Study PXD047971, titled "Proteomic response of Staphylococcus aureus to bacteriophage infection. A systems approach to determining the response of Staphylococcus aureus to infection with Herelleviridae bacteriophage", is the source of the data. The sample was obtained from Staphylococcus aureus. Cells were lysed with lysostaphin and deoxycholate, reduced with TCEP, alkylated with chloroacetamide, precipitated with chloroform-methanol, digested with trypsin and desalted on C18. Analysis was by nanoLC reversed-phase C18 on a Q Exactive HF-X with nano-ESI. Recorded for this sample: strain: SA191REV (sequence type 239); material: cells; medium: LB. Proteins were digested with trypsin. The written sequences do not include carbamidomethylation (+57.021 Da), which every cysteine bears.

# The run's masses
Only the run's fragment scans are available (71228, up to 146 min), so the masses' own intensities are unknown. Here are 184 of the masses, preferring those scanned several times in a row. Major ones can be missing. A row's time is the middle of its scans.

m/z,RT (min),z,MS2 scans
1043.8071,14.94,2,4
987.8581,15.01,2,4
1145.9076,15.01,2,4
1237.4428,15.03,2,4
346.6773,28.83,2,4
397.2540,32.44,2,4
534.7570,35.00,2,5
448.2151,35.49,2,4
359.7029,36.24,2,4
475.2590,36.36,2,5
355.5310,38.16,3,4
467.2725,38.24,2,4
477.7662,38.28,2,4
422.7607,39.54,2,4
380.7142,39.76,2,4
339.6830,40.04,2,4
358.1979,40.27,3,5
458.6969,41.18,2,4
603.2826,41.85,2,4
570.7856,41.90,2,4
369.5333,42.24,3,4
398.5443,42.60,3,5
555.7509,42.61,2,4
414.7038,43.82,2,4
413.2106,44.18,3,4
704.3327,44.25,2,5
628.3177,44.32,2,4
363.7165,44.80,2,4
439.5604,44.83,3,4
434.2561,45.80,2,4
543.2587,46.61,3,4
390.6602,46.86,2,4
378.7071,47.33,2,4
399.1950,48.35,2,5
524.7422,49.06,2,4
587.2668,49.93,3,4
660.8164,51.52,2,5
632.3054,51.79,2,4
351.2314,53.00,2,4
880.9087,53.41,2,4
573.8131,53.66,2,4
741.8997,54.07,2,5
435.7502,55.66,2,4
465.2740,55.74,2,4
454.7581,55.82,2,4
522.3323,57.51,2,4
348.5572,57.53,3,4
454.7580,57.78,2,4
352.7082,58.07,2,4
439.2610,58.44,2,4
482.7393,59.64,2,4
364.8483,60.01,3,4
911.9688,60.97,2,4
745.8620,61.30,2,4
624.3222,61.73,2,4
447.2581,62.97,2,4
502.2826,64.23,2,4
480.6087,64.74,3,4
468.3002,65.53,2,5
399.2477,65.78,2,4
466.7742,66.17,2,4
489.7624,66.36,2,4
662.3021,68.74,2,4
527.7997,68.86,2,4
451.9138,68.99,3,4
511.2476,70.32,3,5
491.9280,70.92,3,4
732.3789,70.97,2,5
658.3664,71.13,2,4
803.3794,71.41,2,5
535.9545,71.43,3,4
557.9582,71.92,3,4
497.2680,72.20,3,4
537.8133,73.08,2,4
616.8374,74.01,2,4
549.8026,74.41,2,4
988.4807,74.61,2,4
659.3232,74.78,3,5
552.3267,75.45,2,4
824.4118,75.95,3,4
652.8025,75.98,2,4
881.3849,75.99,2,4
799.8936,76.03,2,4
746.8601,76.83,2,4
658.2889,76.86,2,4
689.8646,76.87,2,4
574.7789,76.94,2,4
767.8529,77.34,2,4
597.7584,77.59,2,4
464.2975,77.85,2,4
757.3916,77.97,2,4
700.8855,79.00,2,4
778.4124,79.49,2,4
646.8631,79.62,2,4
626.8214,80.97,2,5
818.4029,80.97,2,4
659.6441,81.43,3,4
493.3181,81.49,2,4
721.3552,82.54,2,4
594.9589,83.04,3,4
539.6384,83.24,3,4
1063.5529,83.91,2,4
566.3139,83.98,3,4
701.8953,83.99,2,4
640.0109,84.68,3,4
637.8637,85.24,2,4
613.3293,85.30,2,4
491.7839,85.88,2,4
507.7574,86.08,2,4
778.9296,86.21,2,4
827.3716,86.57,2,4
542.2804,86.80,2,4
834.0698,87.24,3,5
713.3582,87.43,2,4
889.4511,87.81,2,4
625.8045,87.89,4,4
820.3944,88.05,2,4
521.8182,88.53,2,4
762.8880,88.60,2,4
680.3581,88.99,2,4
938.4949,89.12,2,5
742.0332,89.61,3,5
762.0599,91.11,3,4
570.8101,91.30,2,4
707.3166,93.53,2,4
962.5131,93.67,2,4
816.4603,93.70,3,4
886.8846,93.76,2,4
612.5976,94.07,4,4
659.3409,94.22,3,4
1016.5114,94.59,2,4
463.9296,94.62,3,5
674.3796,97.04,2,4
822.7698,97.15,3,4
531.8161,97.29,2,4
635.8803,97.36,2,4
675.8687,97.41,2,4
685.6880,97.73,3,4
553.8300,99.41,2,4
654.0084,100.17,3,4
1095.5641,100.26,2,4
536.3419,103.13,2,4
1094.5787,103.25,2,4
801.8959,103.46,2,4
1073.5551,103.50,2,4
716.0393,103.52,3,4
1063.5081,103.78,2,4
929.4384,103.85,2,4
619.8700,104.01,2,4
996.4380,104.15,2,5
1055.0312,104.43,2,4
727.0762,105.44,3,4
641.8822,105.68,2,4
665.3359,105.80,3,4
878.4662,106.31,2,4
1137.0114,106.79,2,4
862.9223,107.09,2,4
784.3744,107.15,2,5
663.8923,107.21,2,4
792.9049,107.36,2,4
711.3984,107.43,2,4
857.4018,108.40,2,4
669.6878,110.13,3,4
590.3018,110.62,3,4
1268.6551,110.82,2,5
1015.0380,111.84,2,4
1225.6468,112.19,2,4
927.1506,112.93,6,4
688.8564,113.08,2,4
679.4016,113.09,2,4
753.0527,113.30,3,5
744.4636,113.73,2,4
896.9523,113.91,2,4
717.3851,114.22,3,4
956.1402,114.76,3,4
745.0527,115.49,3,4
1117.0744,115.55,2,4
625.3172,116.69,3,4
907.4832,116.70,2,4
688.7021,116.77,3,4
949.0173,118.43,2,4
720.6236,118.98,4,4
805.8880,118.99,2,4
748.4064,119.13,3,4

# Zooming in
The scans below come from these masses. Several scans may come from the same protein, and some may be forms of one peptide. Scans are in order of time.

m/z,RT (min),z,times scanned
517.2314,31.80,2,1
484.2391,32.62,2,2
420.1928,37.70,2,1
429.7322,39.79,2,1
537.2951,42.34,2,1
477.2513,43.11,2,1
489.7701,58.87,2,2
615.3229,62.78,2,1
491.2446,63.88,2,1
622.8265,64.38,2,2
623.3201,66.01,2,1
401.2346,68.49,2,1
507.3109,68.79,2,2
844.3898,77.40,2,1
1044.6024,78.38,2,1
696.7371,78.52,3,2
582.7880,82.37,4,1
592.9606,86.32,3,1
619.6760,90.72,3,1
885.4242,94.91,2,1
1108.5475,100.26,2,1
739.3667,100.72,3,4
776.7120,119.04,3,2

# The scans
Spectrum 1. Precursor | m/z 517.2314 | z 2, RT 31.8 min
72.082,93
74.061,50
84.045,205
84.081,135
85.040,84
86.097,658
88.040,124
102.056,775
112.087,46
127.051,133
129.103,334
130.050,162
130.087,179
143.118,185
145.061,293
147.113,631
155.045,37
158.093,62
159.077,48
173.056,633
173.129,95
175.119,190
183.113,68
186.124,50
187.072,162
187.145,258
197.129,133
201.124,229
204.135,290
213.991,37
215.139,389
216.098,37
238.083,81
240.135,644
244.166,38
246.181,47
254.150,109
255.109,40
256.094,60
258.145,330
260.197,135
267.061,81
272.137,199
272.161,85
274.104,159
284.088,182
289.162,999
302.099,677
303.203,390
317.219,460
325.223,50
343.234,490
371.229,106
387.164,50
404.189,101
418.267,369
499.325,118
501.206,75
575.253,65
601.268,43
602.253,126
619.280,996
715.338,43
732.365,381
Peak labels:
y1 +R	175.119
y2 +N	289.162
y3 +D	404.189
y5 +TN	619.280
y6 +I	732.365
b2 +DG	173.056
b3 +E	302.099
y1-NH3	158.093
y2-NH3	272.137
y3-NH3	387.164
y4-NH3	501.206
y5-H2O	601.268
y5-NH3	602.253
y6-NH3	715.338
b2-H2O	155.045
b3-H2O	284.088
a1	88.040
a2	145.061
a3	274.104
internal GE-CO	159.077
internal GE	187.072
internal IT-CO	187.145
internal IT-H2O	197.129
internal IT	215.139
internal TN	216.098
imm(T)	74.061
imm(E-H2O)	84.045
imm(L/I)	86.097
imm(E)	102.056
imm(R-NH3)	112.087
Peptide call: DGEITNDNR
Assignment confidence: 99%

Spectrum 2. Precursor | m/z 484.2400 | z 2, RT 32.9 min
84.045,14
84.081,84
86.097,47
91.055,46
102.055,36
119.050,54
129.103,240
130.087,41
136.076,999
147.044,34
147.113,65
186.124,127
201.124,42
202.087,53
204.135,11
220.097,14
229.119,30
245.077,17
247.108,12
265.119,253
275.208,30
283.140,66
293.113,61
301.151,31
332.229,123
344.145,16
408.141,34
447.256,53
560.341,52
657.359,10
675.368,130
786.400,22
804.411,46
Peak labels:
y1 +K	147.113
y2 +K	275.208
y3 +G	332.229
y4 +D	447.256
y5 +L	560.341
y6 +D	675.368
y7 +E	804.411
b2 +YE	293.113
b3 +D	408.141
y1-H2O	129.103
y1-NH3	130.087
y6-H2O	657.359
y7-H2O	786.400
a2	265.119
internal GK	186.124
internal DL-CO	201.124
internal DL	229.119
internal ED	245.077
internal DGK	301.151
internal DLD	344.145
imm(E-H2O)	84.045
imm(K-NH3)	84.081
imm(L/I)	86.097
imm(E)	102.055
imm(Y)	136.076
Peptide call: YEDLDGKK
Assignment confidence: 99%

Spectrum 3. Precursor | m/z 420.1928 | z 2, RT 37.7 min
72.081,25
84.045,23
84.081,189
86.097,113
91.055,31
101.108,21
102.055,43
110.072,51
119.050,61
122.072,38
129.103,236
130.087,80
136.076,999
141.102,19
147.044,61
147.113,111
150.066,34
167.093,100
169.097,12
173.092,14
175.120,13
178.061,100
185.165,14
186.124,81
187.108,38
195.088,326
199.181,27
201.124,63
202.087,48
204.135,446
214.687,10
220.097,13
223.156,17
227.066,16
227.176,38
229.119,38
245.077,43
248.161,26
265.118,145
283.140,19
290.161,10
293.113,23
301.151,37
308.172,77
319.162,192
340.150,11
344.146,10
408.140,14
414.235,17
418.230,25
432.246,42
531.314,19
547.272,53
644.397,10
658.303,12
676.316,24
Relative to scan 2, this peptide measures about 128.09 Da lighter. The peaks in common include scan 2's b2, b3 and y1. Shifted by that mass: that scan's y3 to 204.135 (y2 here), y4 to 319.162 (y3 here), y5 to 432.246 (y4 here), y6 to 547.272 (y5 here), y7 to 676.316 (y6 here).
Peak labels:
y1 +K	147.113
y2 +G	204.135
y3 +D	319.162
y4 +L	432.246
y5 +D	547.272
y6 +E	676.316
b2 +YE	293.113
b3 +D	408.140
y1-H2O	129.103
y1-NH3	130.087
y2-H2O	186.124
y2-NH3	187.108
y3-H2O	301.151
y4-H2O	414.235
y6-H2O	658.303
a2	265.118
internal DL-CO	201.124
internal ED-H2O	227.066
internal DL	229.119
internal ED	245.077
internal DLD	344.146
imm(E-H2O)	84.045
imm(K-NH3)	84.081
imm(L/I)	86.097
imm(K)	101.108
imm(E)	102.055
imm(Y)	136.076
Peptide call: YEDLDGK
Assignment confidence: 99%

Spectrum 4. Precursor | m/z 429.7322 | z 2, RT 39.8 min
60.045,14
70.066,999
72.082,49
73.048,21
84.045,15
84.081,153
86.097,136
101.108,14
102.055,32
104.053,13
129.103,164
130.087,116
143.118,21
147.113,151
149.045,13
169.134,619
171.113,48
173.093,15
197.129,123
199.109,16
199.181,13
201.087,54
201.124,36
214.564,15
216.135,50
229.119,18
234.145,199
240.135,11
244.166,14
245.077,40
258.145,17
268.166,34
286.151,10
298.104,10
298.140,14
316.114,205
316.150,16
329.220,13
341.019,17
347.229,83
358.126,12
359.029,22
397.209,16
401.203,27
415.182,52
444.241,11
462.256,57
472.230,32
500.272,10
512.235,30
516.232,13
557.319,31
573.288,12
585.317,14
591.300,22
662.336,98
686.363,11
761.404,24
Peak labels:
y1 +K	147.113
y2 +S	234.145
y3 +L	347.229
y4 +D	462.256
y5 +E	591.300
y6 +A	662.336
y7 +V	761.404
b2 +PV	197.129
b3 +A	268.166
b4 +E	397.209
b5 +D	512.235
y1-H2O	129.103
y1-NH3	130.087
y2-H2O	216.135
y3-H2O	329.220
y4-H2O	444.241
y5-H2O	573.288
a2	169.134
internal VA-CO	143.118
internal VA	171.113
internal AE-CO	173.093
internal AE	201.087
internal LS	201.124
internal DL	229.119
internal ED	245.077
internal AED-H2O	298.104
internal DLS-H2O	298.140
internal AED	316.114
internal DLS	316.150
internal VAED	415.182
imm(S)	60.045
imm(P)	70.066
imm(V)	72.082
imm(E-H2O)	84.045
imm(K-NH3)	84.081
imm(L/I)	86.097
imm(K)	101.108
imm(E)	102.055
Peptide call: PVAEDLSK
Assignment confidence: 99%

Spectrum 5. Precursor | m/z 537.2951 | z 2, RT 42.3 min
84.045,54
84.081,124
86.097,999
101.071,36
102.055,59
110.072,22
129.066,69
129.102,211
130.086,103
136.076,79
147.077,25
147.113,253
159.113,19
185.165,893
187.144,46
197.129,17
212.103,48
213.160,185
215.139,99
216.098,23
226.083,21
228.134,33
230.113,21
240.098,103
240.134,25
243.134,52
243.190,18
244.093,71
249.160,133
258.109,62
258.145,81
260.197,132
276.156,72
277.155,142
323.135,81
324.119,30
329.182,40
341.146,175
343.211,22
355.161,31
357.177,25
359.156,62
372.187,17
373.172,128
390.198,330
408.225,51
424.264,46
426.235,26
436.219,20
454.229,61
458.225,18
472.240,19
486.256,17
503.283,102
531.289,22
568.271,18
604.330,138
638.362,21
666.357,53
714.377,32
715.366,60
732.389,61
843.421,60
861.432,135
Peak labels:
y1 +K	147.113
y2 +E	276.156
y3 +N	390.198
y4 +I	503.283
y5 +T	604.330
y6 +Q	732.389
y7 +E	861.432
b2 +VI	213.160
y1-H2O	129.102
y1-NH3	130.086
y2-H2O	258.145
y3-H2O	372.187
y3-NH3	373.172
y4-NH3	486.256
y6-H2O	714.377
y6-NH3	715.366
y7-H2O	843.421
a2	185.165
internal TI-CO	187.144
internal TI-H2O	197.129
internal QT-H2O	212.103
internal TI	215.139
internal NE-CO	216.098
internal NE-H2O	226.083
internal IN	228.134
internal QT	230.113
internal EQ-H2O	240.098
internal IE	243.134
internal NE	244.093
internal EQ	258.109
internal TIN	329.182
internal EQT-H2O	341.146
internal INE	357.177
internal EQT	359.156
internal TINE	458.225
internal IEQT	472.240
imm(E-H2O)	84.045
imm(K-NH3)	84.081
imm(L/I)	86.097
imm(Q)	101.071
imm(E)	102.055
Peptide call: VIEQTINEK
Assignment confidence: 99%

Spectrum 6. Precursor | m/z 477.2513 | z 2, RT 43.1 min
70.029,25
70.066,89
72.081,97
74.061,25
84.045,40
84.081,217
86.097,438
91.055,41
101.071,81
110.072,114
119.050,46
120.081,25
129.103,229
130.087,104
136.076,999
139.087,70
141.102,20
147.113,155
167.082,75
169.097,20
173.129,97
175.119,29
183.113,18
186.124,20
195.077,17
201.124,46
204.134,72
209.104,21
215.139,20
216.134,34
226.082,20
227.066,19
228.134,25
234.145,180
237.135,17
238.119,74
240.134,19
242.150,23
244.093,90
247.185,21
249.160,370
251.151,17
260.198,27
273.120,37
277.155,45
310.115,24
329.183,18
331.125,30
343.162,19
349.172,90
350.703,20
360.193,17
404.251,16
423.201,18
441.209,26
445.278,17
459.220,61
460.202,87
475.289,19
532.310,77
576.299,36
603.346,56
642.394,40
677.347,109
Peak labels:
y1 +K	147.113
y2 +S	234.145
y3 +D	349.172
y5 +VQ	576.299
y6 +T	677.347
b2 +YL	277.155
y1-H2O	129.103
y1-NH3	130.087
y2-H2O	216.134
y4-H2O	459.220
y4-NH3	460.202
b3-H2O	360.193
a2	249.160
internal TV-CO	173.129
internal TV-H2O	183.113
internal TV	201.124
internal LT	215.139
internal VQ	228.134
internal QD	244.093
internal TVQ	329.183
internal QDS	331.125
internal VQD	343.162
imm(V)	72.081
imm(T)	74.061
imm(Q-NH3)	84.045
imm(K-NH3)	84.081
imm(L/I)	86.097
imm(Q)	101.071
imm(Y)	136.076
Peptide call: YLTVQDSK
Assignment confidence: 98%

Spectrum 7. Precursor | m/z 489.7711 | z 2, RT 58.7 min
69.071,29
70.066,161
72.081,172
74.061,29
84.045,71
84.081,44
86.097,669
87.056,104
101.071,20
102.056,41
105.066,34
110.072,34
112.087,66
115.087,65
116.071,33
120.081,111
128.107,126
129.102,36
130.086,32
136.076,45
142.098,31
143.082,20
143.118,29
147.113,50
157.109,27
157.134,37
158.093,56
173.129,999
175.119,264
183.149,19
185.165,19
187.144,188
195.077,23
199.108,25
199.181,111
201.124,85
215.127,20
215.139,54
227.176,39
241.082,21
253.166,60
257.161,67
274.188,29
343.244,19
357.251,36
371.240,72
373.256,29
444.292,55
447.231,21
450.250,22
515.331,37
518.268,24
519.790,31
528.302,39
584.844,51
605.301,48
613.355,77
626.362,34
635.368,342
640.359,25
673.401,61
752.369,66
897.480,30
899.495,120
Peak labels:
y1 +R	175.119
y5	447.231
y6 +A	518.268
y7 +S	605.301
y8 +F	752.369
b2 +IL	227.176
y1-H2O	157.109
y1-NH3	158.093
a2	199.181
imm(L/I)	86.097
imm(R-NH3)	112.087
imm(F)	120.081
Peptide call: ILFSASGGAR
Assignment confidence: 80%

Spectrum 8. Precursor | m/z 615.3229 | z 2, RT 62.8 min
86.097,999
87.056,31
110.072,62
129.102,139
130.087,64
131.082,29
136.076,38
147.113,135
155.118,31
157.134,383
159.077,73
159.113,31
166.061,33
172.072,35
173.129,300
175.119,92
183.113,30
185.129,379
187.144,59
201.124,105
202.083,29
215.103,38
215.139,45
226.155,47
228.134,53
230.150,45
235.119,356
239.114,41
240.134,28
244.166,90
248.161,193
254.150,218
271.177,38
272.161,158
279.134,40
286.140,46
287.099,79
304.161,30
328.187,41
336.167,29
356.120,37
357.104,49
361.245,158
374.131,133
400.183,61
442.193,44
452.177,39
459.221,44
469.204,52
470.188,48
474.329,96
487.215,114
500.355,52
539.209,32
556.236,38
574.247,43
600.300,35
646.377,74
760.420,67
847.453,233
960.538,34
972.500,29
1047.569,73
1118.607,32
Peak labels:
y1 +K	147.113
y2 +P	244.166
y9	972.500
b2 +AS	159.077
y1-H2O	129.102
y1-NH3	130.087
y2-H2O	226.155
b3-H2O	240.134
a2	131.082
a3	230.150
internal GDI	286.140
internal GDIN	400.183
imm(L/I)	86.097
imm(N)	87.056
Peptide call: ASVGDINLSEPK
Assignment confidence: 45%
Not ruled out: KEQVRNNGER (prob. 5%)
Another sequence also explains some of the peaks.

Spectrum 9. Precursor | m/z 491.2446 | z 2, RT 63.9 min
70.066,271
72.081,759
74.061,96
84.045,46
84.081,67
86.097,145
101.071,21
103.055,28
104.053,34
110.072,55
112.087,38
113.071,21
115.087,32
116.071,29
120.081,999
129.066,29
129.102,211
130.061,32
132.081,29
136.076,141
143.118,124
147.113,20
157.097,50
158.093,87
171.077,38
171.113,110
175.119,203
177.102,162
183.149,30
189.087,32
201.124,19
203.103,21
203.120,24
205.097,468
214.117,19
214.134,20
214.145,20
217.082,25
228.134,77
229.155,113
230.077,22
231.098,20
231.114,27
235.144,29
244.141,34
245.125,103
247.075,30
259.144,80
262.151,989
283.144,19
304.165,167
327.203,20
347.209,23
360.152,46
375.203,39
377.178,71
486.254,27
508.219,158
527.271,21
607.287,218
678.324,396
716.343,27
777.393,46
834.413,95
Peak labels:
y1 +R	175.119
y2 +S	262.151
y3 +D	377.178
y4 +M	508.219
y5 +V	607.287
y6 +A	678.324
y7 +V	777.393
y8 +G	834.413
b2 +FG	205.097
b3 +V	304.165
b4 +A	375.203
y1-NH3	158.093
y2-H2O	244.141
y2-NH3	245.125
y3-NH3	360.152
a2	177.102
a4	347.209
internal GV-CO	129.102
internal VA-CO	143.118
internal GV	157.097
internal VA	171.113
internal VM-CO	203.120
internal GVA	228.134
internal VM	231.114
internal MD	247.075
internal GVAV	327.203
imm(V)	72.081
imm(M)	104.053
imm(R-NH3)	112.087
imm(F)	120.081
Peptide call: FGVAVMDSR
Assignment confidence: 99%

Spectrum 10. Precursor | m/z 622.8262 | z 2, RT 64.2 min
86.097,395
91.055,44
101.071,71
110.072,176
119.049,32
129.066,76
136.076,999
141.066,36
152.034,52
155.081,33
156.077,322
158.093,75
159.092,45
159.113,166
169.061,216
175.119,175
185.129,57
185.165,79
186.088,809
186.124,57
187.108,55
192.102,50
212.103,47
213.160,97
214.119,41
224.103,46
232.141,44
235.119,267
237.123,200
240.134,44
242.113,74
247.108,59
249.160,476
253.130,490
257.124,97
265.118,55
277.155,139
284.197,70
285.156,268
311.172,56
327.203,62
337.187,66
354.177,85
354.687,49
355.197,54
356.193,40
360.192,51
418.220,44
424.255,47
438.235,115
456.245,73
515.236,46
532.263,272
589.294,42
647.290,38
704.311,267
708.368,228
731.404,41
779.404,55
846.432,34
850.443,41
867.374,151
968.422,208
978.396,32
Peak labels:
y1 +R	175.119
y6	731.404
y1-NH3	158.093
b2-H2O	169.061
imm(L/I)	86.097
Peptide call: EGDVLLVENTR
Assignment confidence: 60%
Apparently also in the isolation window: LYTYGDNWGR, 2+, precursor 622.79. Ions: y2 232.141, b2 277.155, y3 418.220, y4 532.263, y5 647.290, y6 704.311, y7 867.374, y8 968.422

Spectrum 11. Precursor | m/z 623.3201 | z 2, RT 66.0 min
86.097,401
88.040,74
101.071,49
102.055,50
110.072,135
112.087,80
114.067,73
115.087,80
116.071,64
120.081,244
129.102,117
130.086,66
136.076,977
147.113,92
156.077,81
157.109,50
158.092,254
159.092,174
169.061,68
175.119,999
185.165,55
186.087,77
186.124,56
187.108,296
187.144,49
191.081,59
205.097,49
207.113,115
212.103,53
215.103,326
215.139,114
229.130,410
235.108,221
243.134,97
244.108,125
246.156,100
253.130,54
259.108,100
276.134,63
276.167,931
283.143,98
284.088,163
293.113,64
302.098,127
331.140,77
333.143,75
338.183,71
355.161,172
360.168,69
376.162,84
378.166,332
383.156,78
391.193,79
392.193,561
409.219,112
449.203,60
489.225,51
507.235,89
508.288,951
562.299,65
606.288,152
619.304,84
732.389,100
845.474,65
Peak labels:
y1 +R	175.119
y2 +T	276.167
y3 +N[+0.9840]	391.193
y5 +VE	619.304
y6 +L	732.389
y7 +L	845.474
b3 +EGD	302.098
y1-H2O	157.109
y1-NH3	158.092
b2-H2O	169.061
b3-H2O	284.088
b4-H2O	383.156
a1	102.055
imm(L/I)	86.097
imm(D)	88.040
imm(R-NH3)	112.087
Peptide call: EGDVLLVEN[+0.9840]TR
Assignment confidence: 99%

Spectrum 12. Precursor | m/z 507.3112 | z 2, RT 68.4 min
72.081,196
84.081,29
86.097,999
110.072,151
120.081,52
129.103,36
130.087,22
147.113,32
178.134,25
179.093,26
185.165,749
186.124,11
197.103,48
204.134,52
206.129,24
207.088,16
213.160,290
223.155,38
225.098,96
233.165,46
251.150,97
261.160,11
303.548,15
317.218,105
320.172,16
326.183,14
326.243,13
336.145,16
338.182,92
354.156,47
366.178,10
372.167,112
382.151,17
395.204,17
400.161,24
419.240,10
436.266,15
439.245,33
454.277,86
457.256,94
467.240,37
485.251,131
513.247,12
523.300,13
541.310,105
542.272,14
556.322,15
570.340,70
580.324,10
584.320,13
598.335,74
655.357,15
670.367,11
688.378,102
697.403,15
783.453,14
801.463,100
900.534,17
Peak labels:
y1 +K	147.113
y2 +G	204.134
y3 +L	317.218
y4 +H	454.277
y5 +S	541.310
y6 +F	688.378
y7 +L	801.463
y8 +V	900.534
b2 +IV	213.160
b3 +L	326.243
b6 +FSH	697.403
y1-H2O	129.103
y1-NH3	130.087
y2-H2O	186.124
y4-H2O	436.266
y5-H2O	523.300
y6-H2O	670.367
y7-H2O	783.453
a2	185.165
internal SH-CO	197.103
internal SH-H2O	207.088
internal HL-CO	223.155
internal SH	225.098
internal LF-CO	233.165
internal HL	251.150
internal LF	261.160
internal SHL-H2O	320.172
internal SHL	338.182
internal FSH-H2O	354.156
internal FSH	372.167
internal SHLG	395.204
internal LFSH	485.251
imm(V)	72.081
imm(K-NH3)	84.081
imm(L/I)	86.097
imm(H)	110.072
imm(F)	120.081
Peptide call: IVLFSHLGK
Assignment confidence: 99%

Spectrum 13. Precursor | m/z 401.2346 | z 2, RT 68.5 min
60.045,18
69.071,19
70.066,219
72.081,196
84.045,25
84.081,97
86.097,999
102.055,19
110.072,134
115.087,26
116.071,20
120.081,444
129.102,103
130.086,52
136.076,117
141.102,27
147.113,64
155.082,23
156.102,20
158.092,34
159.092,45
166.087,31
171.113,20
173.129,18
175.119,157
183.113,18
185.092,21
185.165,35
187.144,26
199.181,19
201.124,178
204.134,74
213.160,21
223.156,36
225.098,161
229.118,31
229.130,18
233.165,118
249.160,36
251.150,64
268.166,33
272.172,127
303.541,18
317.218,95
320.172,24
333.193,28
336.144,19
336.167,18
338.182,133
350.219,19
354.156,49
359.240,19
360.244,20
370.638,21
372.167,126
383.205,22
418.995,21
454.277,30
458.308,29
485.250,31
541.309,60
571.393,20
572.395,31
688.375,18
Against scan 12, this peptide measures about 212.15 Da lighter. Recurring here: scan 12's y1, y2, y3, y4, y5 and y6. Shifted by that mass: scan 12's b6 to 485.250 (b4 here).
Peak labels:
y1 +K	147.113
y2 +G	204.134
y3 +L	317.218
y4 +H	454.277
y5 +S	541.309
y6 +F	688.375
b4	485.250
y1-H2O	129.102
y1-NH3	130.086
a2	233.165
internal LG	171.113
internal HL-CO	223.156
internal SH	225.098
internal HL	251.150
internal SHL-H2O	320.172
internal SHL	338.182
internal FSH-H2O	354.156
internal FSH	372.167
imm(S)	60.045
imm(K-NH3)	84.081
imm(L/I)	86.097
imm(H)	110.072
imm(F)	120.081
Peptide call: LFSHLGK
Assignment confidence: 90%

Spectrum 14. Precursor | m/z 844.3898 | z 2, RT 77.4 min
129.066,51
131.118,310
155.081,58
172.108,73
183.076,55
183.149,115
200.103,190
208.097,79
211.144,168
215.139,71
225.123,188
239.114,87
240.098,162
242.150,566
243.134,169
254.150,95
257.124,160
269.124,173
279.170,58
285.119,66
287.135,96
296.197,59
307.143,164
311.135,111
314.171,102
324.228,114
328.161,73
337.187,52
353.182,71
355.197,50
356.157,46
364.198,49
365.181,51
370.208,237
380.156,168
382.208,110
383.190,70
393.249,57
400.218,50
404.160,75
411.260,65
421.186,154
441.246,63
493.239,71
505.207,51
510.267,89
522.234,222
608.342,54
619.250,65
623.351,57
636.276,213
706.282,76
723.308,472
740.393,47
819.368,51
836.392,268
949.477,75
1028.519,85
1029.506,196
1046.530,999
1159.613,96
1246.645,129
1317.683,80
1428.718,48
Peak labels:
b2 +IE	243.134
b3 +A	314.171
b2-H2O	225.123
a2	215.139
Peptide call: IEAISDEGSFTEFDK
Assignment confidence: 60%
Apparently also in the isolation window: LQQASLPLLSNTNCK, 2+, precursor 843.95. Ions: b2 242.150, y2 307.143, b3 370.208, y3 421.186, b4 441.246, y4 522.234, y5 636.276, y6 723.308, y7 836.392, y8 949.477, y9 1046.530, y10 1159.613, y11 1246.645, y12 1317.683

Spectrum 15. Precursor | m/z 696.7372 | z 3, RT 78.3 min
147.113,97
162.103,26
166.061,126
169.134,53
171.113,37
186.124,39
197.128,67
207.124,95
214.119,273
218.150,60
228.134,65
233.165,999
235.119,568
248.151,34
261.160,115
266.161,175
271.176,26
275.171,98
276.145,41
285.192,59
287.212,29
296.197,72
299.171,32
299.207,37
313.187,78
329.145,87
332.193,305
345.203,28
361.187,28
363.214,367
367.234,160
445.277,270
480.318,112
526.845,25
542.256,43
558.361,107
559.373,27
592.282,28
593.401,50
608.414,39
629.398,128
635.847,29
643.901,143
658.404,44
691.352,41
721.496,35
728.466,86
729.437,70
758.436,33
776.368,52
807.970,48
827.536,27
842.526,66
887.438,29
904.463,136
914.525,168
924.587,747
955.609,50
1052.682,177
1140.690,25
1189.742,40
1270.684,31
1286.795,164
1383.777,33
Peak labels:
y1 +K	147.113
y2 +A	218.150
y3 +G	275.171
y4 +G	332.193
y5 +L	445.277
y6 +I	558.361
y7 +A	629.398
y8 +V	728.466
y9 +V	827.536
y10 +P	924.587
y11 +K	1052.682
y11^2+	526.845
y12 +H	1189.742
y13 +P	1286.795
y13^2+	643.901
y15^2+ +ND	758.436
y16^2+ +V	807.970
y19^2+ +GGV	914.525
b2 +FI	261.160
a2	233.165
internal PV-CO	169.134
internal IG	171.113
internal VN-CO	186.124
internal PV	197.128
internal PH-CO	207.124
internal VN	214.119
internal IGG	228.134
internal PH	235.119
internal HK	266.161
internal PVV	296.197
internal LGGA	299.171
internal VVN	313.187
internal VND	329.145
internal PHK	363.214
internal PVVA	367.234
internal PVVAI	480.318
internal PVVAIL	593.401
internal PHKPVV	658.404
Peptide call: FIGGVVNDPHKPVVAILGGAK
Assignment confidence: 99%

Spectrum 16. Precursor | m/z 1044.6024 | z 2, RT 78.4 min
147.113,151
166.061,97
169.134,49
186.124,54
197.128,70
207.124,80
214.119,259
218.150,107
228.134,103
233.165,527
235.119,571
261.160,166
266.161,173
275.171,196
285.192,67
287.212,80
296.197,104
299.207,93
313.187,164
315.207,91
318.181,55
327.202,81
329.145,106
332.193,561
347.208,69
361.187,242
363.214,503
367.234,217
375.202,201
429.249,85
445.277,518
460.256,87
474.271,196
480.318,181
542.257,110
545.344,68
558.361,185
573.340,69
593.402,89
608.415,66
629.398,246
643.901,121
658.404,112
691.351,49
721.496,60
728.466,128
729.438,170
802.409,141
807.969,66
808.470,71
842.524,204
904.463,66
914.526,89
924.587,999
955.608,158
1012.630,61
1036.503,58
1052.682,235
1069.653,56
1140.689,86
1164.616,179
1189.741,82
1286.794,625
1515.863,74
The same neutral mass as scan 15, at another charge and at about the same time. Shared peaks include that scan's y8, y10, y11, y12, y13, y13^2+, y16^2+ and y19^2+.
Peak labels:
y1 +K	147.113
y2 +A	218.150
y3 +G	275.171
y4 +G	332.193
y5 +L	445.277
y6 +I	558.361
y7 +A	629.398
y8 +V	728.466
y10 +PV	924.587
y11 +K	1052.682
y12 +H	1189.741
y13 +P	1286.794
y13^2+	643.901
y15 +ND	1515.863
y16^2+ +V	807.969
y19^2+ +GGV	914.526
b2 +FI	261.160
b3 +G	318.181
b4 +G	375.202
b5 +V	474.271
b6 +V	573.340
b8 +ND	802.409
b11 +PHK	1164.616
a2	233.165
a4	347.208
a6	545.344
internal PV-CO	169.134
internal VN-CO	186.124
internal PV	197.128
internal PH-CO	207.124
internal VN	214.119
internal IGG	228.134
internal PH	235.119
internal HK	266.161
internal PVV	296.197
internal VVN	313.187
internal IGGV	327.202
internal VND	329.145
internal PHK	363.214
internal PVVA	367.234
internal PVVAI	480.318
internal PVVAIL	593.402
internal PHKPVV	658.404
y16^2+ 13C	808.470
Peptide call: FIGGVVNDPHKPVVAILGGAK
Assignment confidence: 99%

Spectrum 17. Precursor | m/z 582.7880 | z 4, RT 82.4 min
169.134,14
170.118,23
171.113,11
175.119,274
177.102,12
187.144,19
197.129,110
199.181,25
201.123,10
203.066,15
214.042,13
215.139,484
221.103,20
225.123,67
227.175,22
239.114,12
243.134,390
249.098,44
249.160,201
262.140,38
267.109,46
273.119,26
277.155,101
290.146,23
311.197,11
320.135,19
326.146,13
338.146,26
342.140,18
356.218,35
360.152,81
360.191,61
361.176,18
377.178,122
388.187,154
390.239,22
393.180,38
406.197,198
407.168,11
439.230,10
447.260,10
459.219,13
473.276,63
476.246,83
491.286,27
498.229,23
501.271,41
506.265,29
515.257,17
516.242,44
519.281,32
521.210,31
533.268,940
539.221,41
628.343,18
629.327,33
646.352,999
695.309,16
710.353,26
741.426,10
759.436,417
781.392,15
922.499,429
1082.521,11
Peak labels:
y2 +DK	262.140
y3 +M	393.180
y4 +L	506.265
y6 +GF	710.353
y7 +A	781.392
y10 +ETA	1082.521
b2 +EH	267.109
b3 +A	338.146
b5 +SN	539.221
b7 +VG	695.309
b2-H2O	249.098
b3-H2O	320.135
b4-H2O	407.168
b5-H2O	521.210
a2	239.114
Peptide call: EHASNVGISTHLETAAGFLMDK
Assignment confidence: 90%
Apparently also in the isolation window: ELYILGVSDR, 2+, precursor 582.82. Ions: y1 175.119, b2 243.134, y2 290.146, y3 377.178, b3 406.197, y4 476.246, b4 519.281, y5 533.268, y6 646.352, y7 759.436, y8 922.499

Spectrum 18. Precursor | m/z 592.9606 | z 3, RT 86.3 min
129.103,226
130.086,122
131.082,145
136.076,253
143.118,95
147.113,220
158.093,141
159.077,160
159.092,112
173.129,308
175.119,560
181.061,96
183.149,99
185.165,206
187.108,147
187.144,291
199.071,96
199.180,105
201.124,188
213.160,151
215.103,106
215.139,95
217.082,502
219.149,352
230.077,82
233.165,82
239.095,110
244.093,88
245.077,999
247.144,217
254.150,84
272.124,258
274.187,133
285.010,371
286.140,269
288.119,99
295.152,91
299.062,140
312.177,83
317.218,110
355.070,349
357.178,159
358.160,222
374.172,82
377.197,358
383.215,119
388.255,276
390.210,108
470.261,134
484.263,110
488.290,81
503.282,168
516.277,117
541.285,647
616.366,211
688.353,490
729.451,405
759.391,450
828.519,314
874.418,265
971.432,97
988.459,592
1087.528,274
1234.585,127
Peak labels:
y1 +R	175.119
y2 +H	312.177
y3 +A	383.215
y4 +T	484.263
y5 +G	541.285
y6 +F	688.353
y7 +A	759.391
y8 +D	874.418
y9 +N	988.459
y10 +V	1087.528
b2 +AS	159.077
y1-NH3	158.093
y2-NH3	295.152
y9-NH3	971.432
b3-H2O	254.150
a2	131.082
internal GDV	272.124
internal LGD	286.140
Peptide call: ASLGDVFVNDAFGTAHR
Assignment confidence: 99%

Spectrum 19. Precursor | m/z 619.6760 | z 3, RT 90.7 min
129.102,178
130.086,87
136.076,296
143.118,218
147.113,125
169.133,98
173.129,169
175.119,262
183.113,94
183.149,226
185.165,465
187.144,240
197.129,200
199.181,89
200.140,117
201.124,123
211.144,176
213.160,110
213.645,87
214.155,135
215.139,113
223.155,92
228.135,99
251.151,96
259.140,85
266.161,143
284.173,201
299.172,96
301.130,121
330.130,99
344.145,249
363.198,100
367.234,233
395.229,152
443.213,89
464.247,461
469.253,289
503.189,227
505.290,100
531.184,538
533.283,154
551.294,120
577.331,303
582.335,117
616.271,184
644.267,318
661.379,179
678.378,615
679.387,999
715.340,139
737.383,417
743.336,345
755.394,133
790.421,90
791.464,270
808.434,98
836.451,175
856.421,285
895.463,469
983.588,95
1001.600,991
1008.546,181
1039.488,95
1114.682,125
Peak labels:
y1 +R	175.119
y3 +ST	363.198
y4 +T	464.247
y5 +I	577.331
y6 +T	678.378
y7 +I	791.464
y9 +PI	1001.600
y10 +I	1114.682
b2 +VI	213.160
b4 +DD	443.213
b6 +YH	743.336
b7 +I	856.421
y2-NH3	259.140
y9-H2O	983.588
a2	185.165
a6	715.340
internal IDD	344.145
internal DDYH	531.184
imm(Y)	136.076
Peptide call: VIDDYHIPIITITSTR
Assignment confidence: 99%

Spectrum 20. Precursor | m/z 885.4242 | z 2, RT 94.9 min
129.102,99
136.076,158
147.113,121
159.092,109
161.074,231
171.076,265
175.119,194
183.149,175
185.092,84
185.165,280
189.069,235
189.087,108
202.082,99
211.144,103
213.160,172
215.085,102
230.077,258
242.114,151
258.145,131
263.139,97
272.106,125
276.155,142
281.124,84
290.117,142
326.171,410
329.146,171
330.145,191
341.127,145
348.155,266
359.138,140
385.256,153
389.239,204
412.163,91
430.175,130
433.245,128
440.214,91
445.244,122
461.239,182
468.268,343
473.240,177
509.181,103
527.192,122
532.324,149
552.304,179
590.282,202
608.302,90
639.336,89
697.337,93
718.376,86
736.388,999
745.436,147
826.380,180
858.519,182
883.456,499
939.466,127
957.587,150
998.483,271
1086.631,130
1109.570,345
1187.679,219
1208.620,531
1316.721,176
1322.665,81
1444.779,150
Peak labels:
y1 +K	147.113
y2 +E	276.155
y3 +L	389.239
y4 +Y	552.304
y5 +S	639.336
y6 +P	736.388
y7 +F	883.456
y8 +D	998.483
y10 +PL	1208.620
y11 +N	1322.665
b2 +GM	189.069
b3 +T	290.117
y1-H2O	129.102
y2-H2O	258.145
y6-H2O	718.376
b3-H2O	272.106
b4-H2O	359.138
b5-H2O	430.175
a2	161.074
internal PLD	326.171
internal PSY-H2O	330.145
internal PSY	348.155
internal NPLD	440.214
internal PSYL	461.239
internal PLDF	473.240
internal PSYLE	590.282
imm(Y)	136.076
Peptide call: GMTSANPLDFPSYLEK
Assignment confidence: 50%
Not ruled out: GMTSANPLDFPSYIEK (prob. 50%)
These differ only by I and L, which have the same mass.

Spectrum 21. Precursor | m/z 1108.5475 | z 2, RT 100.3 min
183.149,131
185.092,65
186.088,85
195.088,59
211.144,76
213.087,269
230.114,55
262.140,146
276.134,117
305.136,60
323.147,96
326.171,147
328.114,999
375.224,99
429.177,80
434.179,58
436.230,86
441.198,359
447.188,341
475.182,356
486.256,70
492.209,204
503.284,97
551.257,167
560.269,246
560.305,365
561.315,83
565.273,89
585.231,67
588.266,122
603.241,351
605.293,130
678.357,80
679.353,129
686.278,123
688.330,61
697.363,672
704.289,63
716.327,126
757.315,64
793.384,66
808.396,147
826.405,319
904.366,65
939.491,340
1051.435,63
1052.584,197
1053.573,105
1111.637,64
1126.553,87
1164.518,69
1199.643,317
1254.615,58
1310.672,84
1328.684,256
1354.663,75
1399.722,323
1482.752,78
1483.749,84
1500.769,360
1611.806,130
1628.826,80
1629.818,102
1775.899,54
Peak labels:
y2 +DK	262.140
y3 +L	375.224
y4 +Q	503.284
y5 +G	560.305
y6 +H	697.363
y7 +E	826.405
y8 +L	939.491
y10 +FL	1199.643
y11 +E	1328.684
y12 +A	1399.722
y13 +T	1500.769
y14 +Q	1628.826
y15 +F	1775.899
b2 +LP	211.144
b3 +D	326.171
b4 +D	441.198
b5 +F	588.266
b6 +Q	716.327
b10	1164.518
y4-NH3	486.256
y6-H2O	679.353
y7-H2O	808.396
y11-H2O	1310.672
y13-H2O	1482.752
y13-NH3	1483.749
y14-NH3	1611.806
a2	183.149
a5	560.269
a6	688.330
internal PD-CO	185.092
internal GQ	186.088
internal HG	195.088
internal PD	213.087
internal QT	230.114
internal FQ	276.134
internal HGQ	323.147
internal PDD	328.114
internal HGQL	436.230
internal PDDF	475.182
internal DFQT	492.209
internal PDDFQ	603.241
internal PDDFQT	704.289
y14 13C	1629.818
Peptide call: LPDDFQTAEFLLEHGQLDK
Assignment confidence: 99%

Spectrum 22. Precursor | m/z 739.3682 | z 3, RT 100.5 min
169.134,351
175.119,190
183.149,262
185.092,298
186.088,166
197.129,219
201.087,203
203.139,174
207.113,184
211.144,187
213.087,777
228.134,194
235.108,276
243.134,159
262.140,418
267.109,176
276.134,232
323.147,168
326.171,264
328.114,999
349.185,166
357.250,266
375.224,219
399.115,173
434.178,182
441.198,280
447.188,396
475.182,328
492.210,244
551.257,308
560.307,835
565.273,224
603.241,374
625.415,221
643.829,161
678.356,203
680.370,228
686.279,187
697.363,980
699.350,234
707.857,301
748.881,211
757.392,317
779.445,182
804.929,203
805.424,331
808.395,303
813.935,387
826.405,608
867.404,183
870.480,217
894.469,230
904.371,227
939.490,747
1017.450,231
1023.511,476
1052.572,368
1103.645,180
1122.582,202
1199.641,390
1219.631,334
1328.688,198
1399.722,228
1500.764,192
The same neutral mass as scan 21, in a different charge state and at about the same time. The peaks in common include that scan's y5, y6, y7, y8, y10, y11, y12 and y13.
Peak labels:
y2 +DK	262.140
y3 +L	375.224
y5 +GQ	560.307
y6 +H	697.363
y6^2+	349.185
y7 +E	826.405
y8 +L	939.490
y9 +L	1052.572
y10 +F	1199.641
y11 +E	1328.688
y12 +A	1399.722
y13 +T	1500.764
b2 +LP	211.144
b3 +D	326.171
b4 +D	441.198
b9	1017.450
y7-H2O	808.395
a2	183.149
internal HGQ	323.147
internal PDD	328.114
internal PDDF	475.182
internal DFQT	492.210
internal PDDFQ	603.241
Peptide call: LPDDFQTAEFLLEHGQLDK
Assignment confidence: 99%

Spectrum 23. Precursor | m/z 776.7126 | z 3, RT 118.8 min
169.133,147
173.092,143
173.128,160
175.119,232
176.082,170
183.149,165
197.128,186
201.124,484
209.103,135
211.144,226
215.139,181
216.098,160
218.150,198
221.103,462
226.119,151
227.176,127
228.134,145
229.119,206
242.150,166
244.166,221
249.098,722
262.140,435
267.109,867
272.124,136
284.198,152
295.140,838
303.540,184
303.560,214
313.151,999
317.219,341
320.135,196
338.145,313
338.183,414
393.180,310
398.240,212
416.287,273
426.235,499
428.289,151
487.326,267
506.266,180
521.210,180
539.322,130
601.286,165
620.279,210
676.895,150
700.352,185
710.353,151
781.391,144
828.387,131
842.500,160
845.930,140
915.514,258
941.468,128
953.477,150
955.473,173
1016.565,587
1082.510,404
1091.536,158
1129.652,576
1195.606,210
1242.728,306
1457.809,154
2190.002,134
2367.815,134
The same neutral mass as scan 17, in a different charge state, but 36 min later. Recurring here: that scan's b2, b3, y2, y3, y4, y6, y7 and y10.
Peak labels:
y2 +DK	262.140
y3 +M	393.180
y4 +L	506.266
y6 +GF	710.353
y7 +A	781.391
y9 +TA	953.477
y10 +E	1082.510
y11 +L	1195.606
y16^2+	845.930
b2 +EH	267.109
b3 +A	338.145
b2-H2O	249.098
b3-H2O	320.135
b5-H2O	521.210
b6-H2O	620.279
Peptide call: EHASNVGISTHLETAAGFLMDK
Assignment confidence: 99%

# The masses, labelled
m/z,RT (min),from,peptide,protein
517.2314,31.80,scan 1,DGEITNDNR,pgk
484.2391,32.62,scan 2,YEDLDGKK,pgk
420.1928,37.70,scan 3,YEDLDGK,pgk
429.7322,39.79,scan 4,PVAEDLSK,pgk
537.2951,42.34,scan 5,VIEQTINEK,accD
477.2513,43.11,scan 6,YLTVQDSK,accD
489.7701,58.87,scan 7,ILFSASGGAR (uncertain),"accD, if the peptide is right"
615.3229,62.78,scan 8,ASVGDINLSEPK (only a guess),"accD, if the peptide is right"
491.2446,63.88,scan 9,FGVAVMDSR,accD
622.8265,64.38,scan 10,EGDVLLVENTR (uncertain),"pgk, if the peptide is right"
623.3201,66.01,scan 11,EGDVLLVEN[+0.9840]TR,pgk
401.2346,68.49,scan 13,LFSHLGK,pgk
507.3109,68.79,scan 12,IVLFSHLGK,pgk
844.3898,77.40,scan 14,IEAISDEGSFTEFDK (uncertain),"accD, if the peptide is right"
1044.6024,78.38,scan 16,FIGGVVNDPHKPVVAILGGAK,pgk
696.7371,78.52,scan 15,FIGGVVNDPHKPVVAILGGAK,pgk
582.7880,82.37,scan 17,EHASNVGISTHLETAAGFLMDK,pgk
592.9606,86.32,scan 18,ASLGDVFVNDAFGTAHR,pgk
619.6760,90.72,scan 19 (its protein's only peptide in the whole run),VIDDYHIPIITITSTR,RpiR family transcriptional regulator (A0A2S6DU15) (rests on one peptide)
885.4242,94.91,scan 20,GMTSANPLDFPSYLEK (I or L uncertain),accD
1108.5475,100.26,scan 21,LPDDFQTAEFLLEHGQLDK,accD
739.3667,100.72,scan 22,LPDDFQTAEFLLEHGQLDK,accD
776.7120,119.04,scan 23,EHASNVGISTHLETAAGFLMDK,pgk

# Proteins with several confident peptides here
- Scans 1, 2, 3, 4, 11, 12, 13, 15, 16, 17, 18 and 23: 10 peptides of Phosphoglycerate kinase (pgk, P68820). These scans cover residues 28-36, 54-62, 76-83, 109-127, 140-178 and 182-202 of its 396 residues. Scan 10 may belong here too.
- Scans 5, 6, 9, 20, 21 and 22: 5 peptides of Acetyl-coenzyme A carboxylase carboxyl transferase subunit beta (accD, Q99TG2). These scans cover residues 14-21, 82-97, 123-131 and 235-262 of its 285 residues. Scans 7, 8 and 14 may belong here too.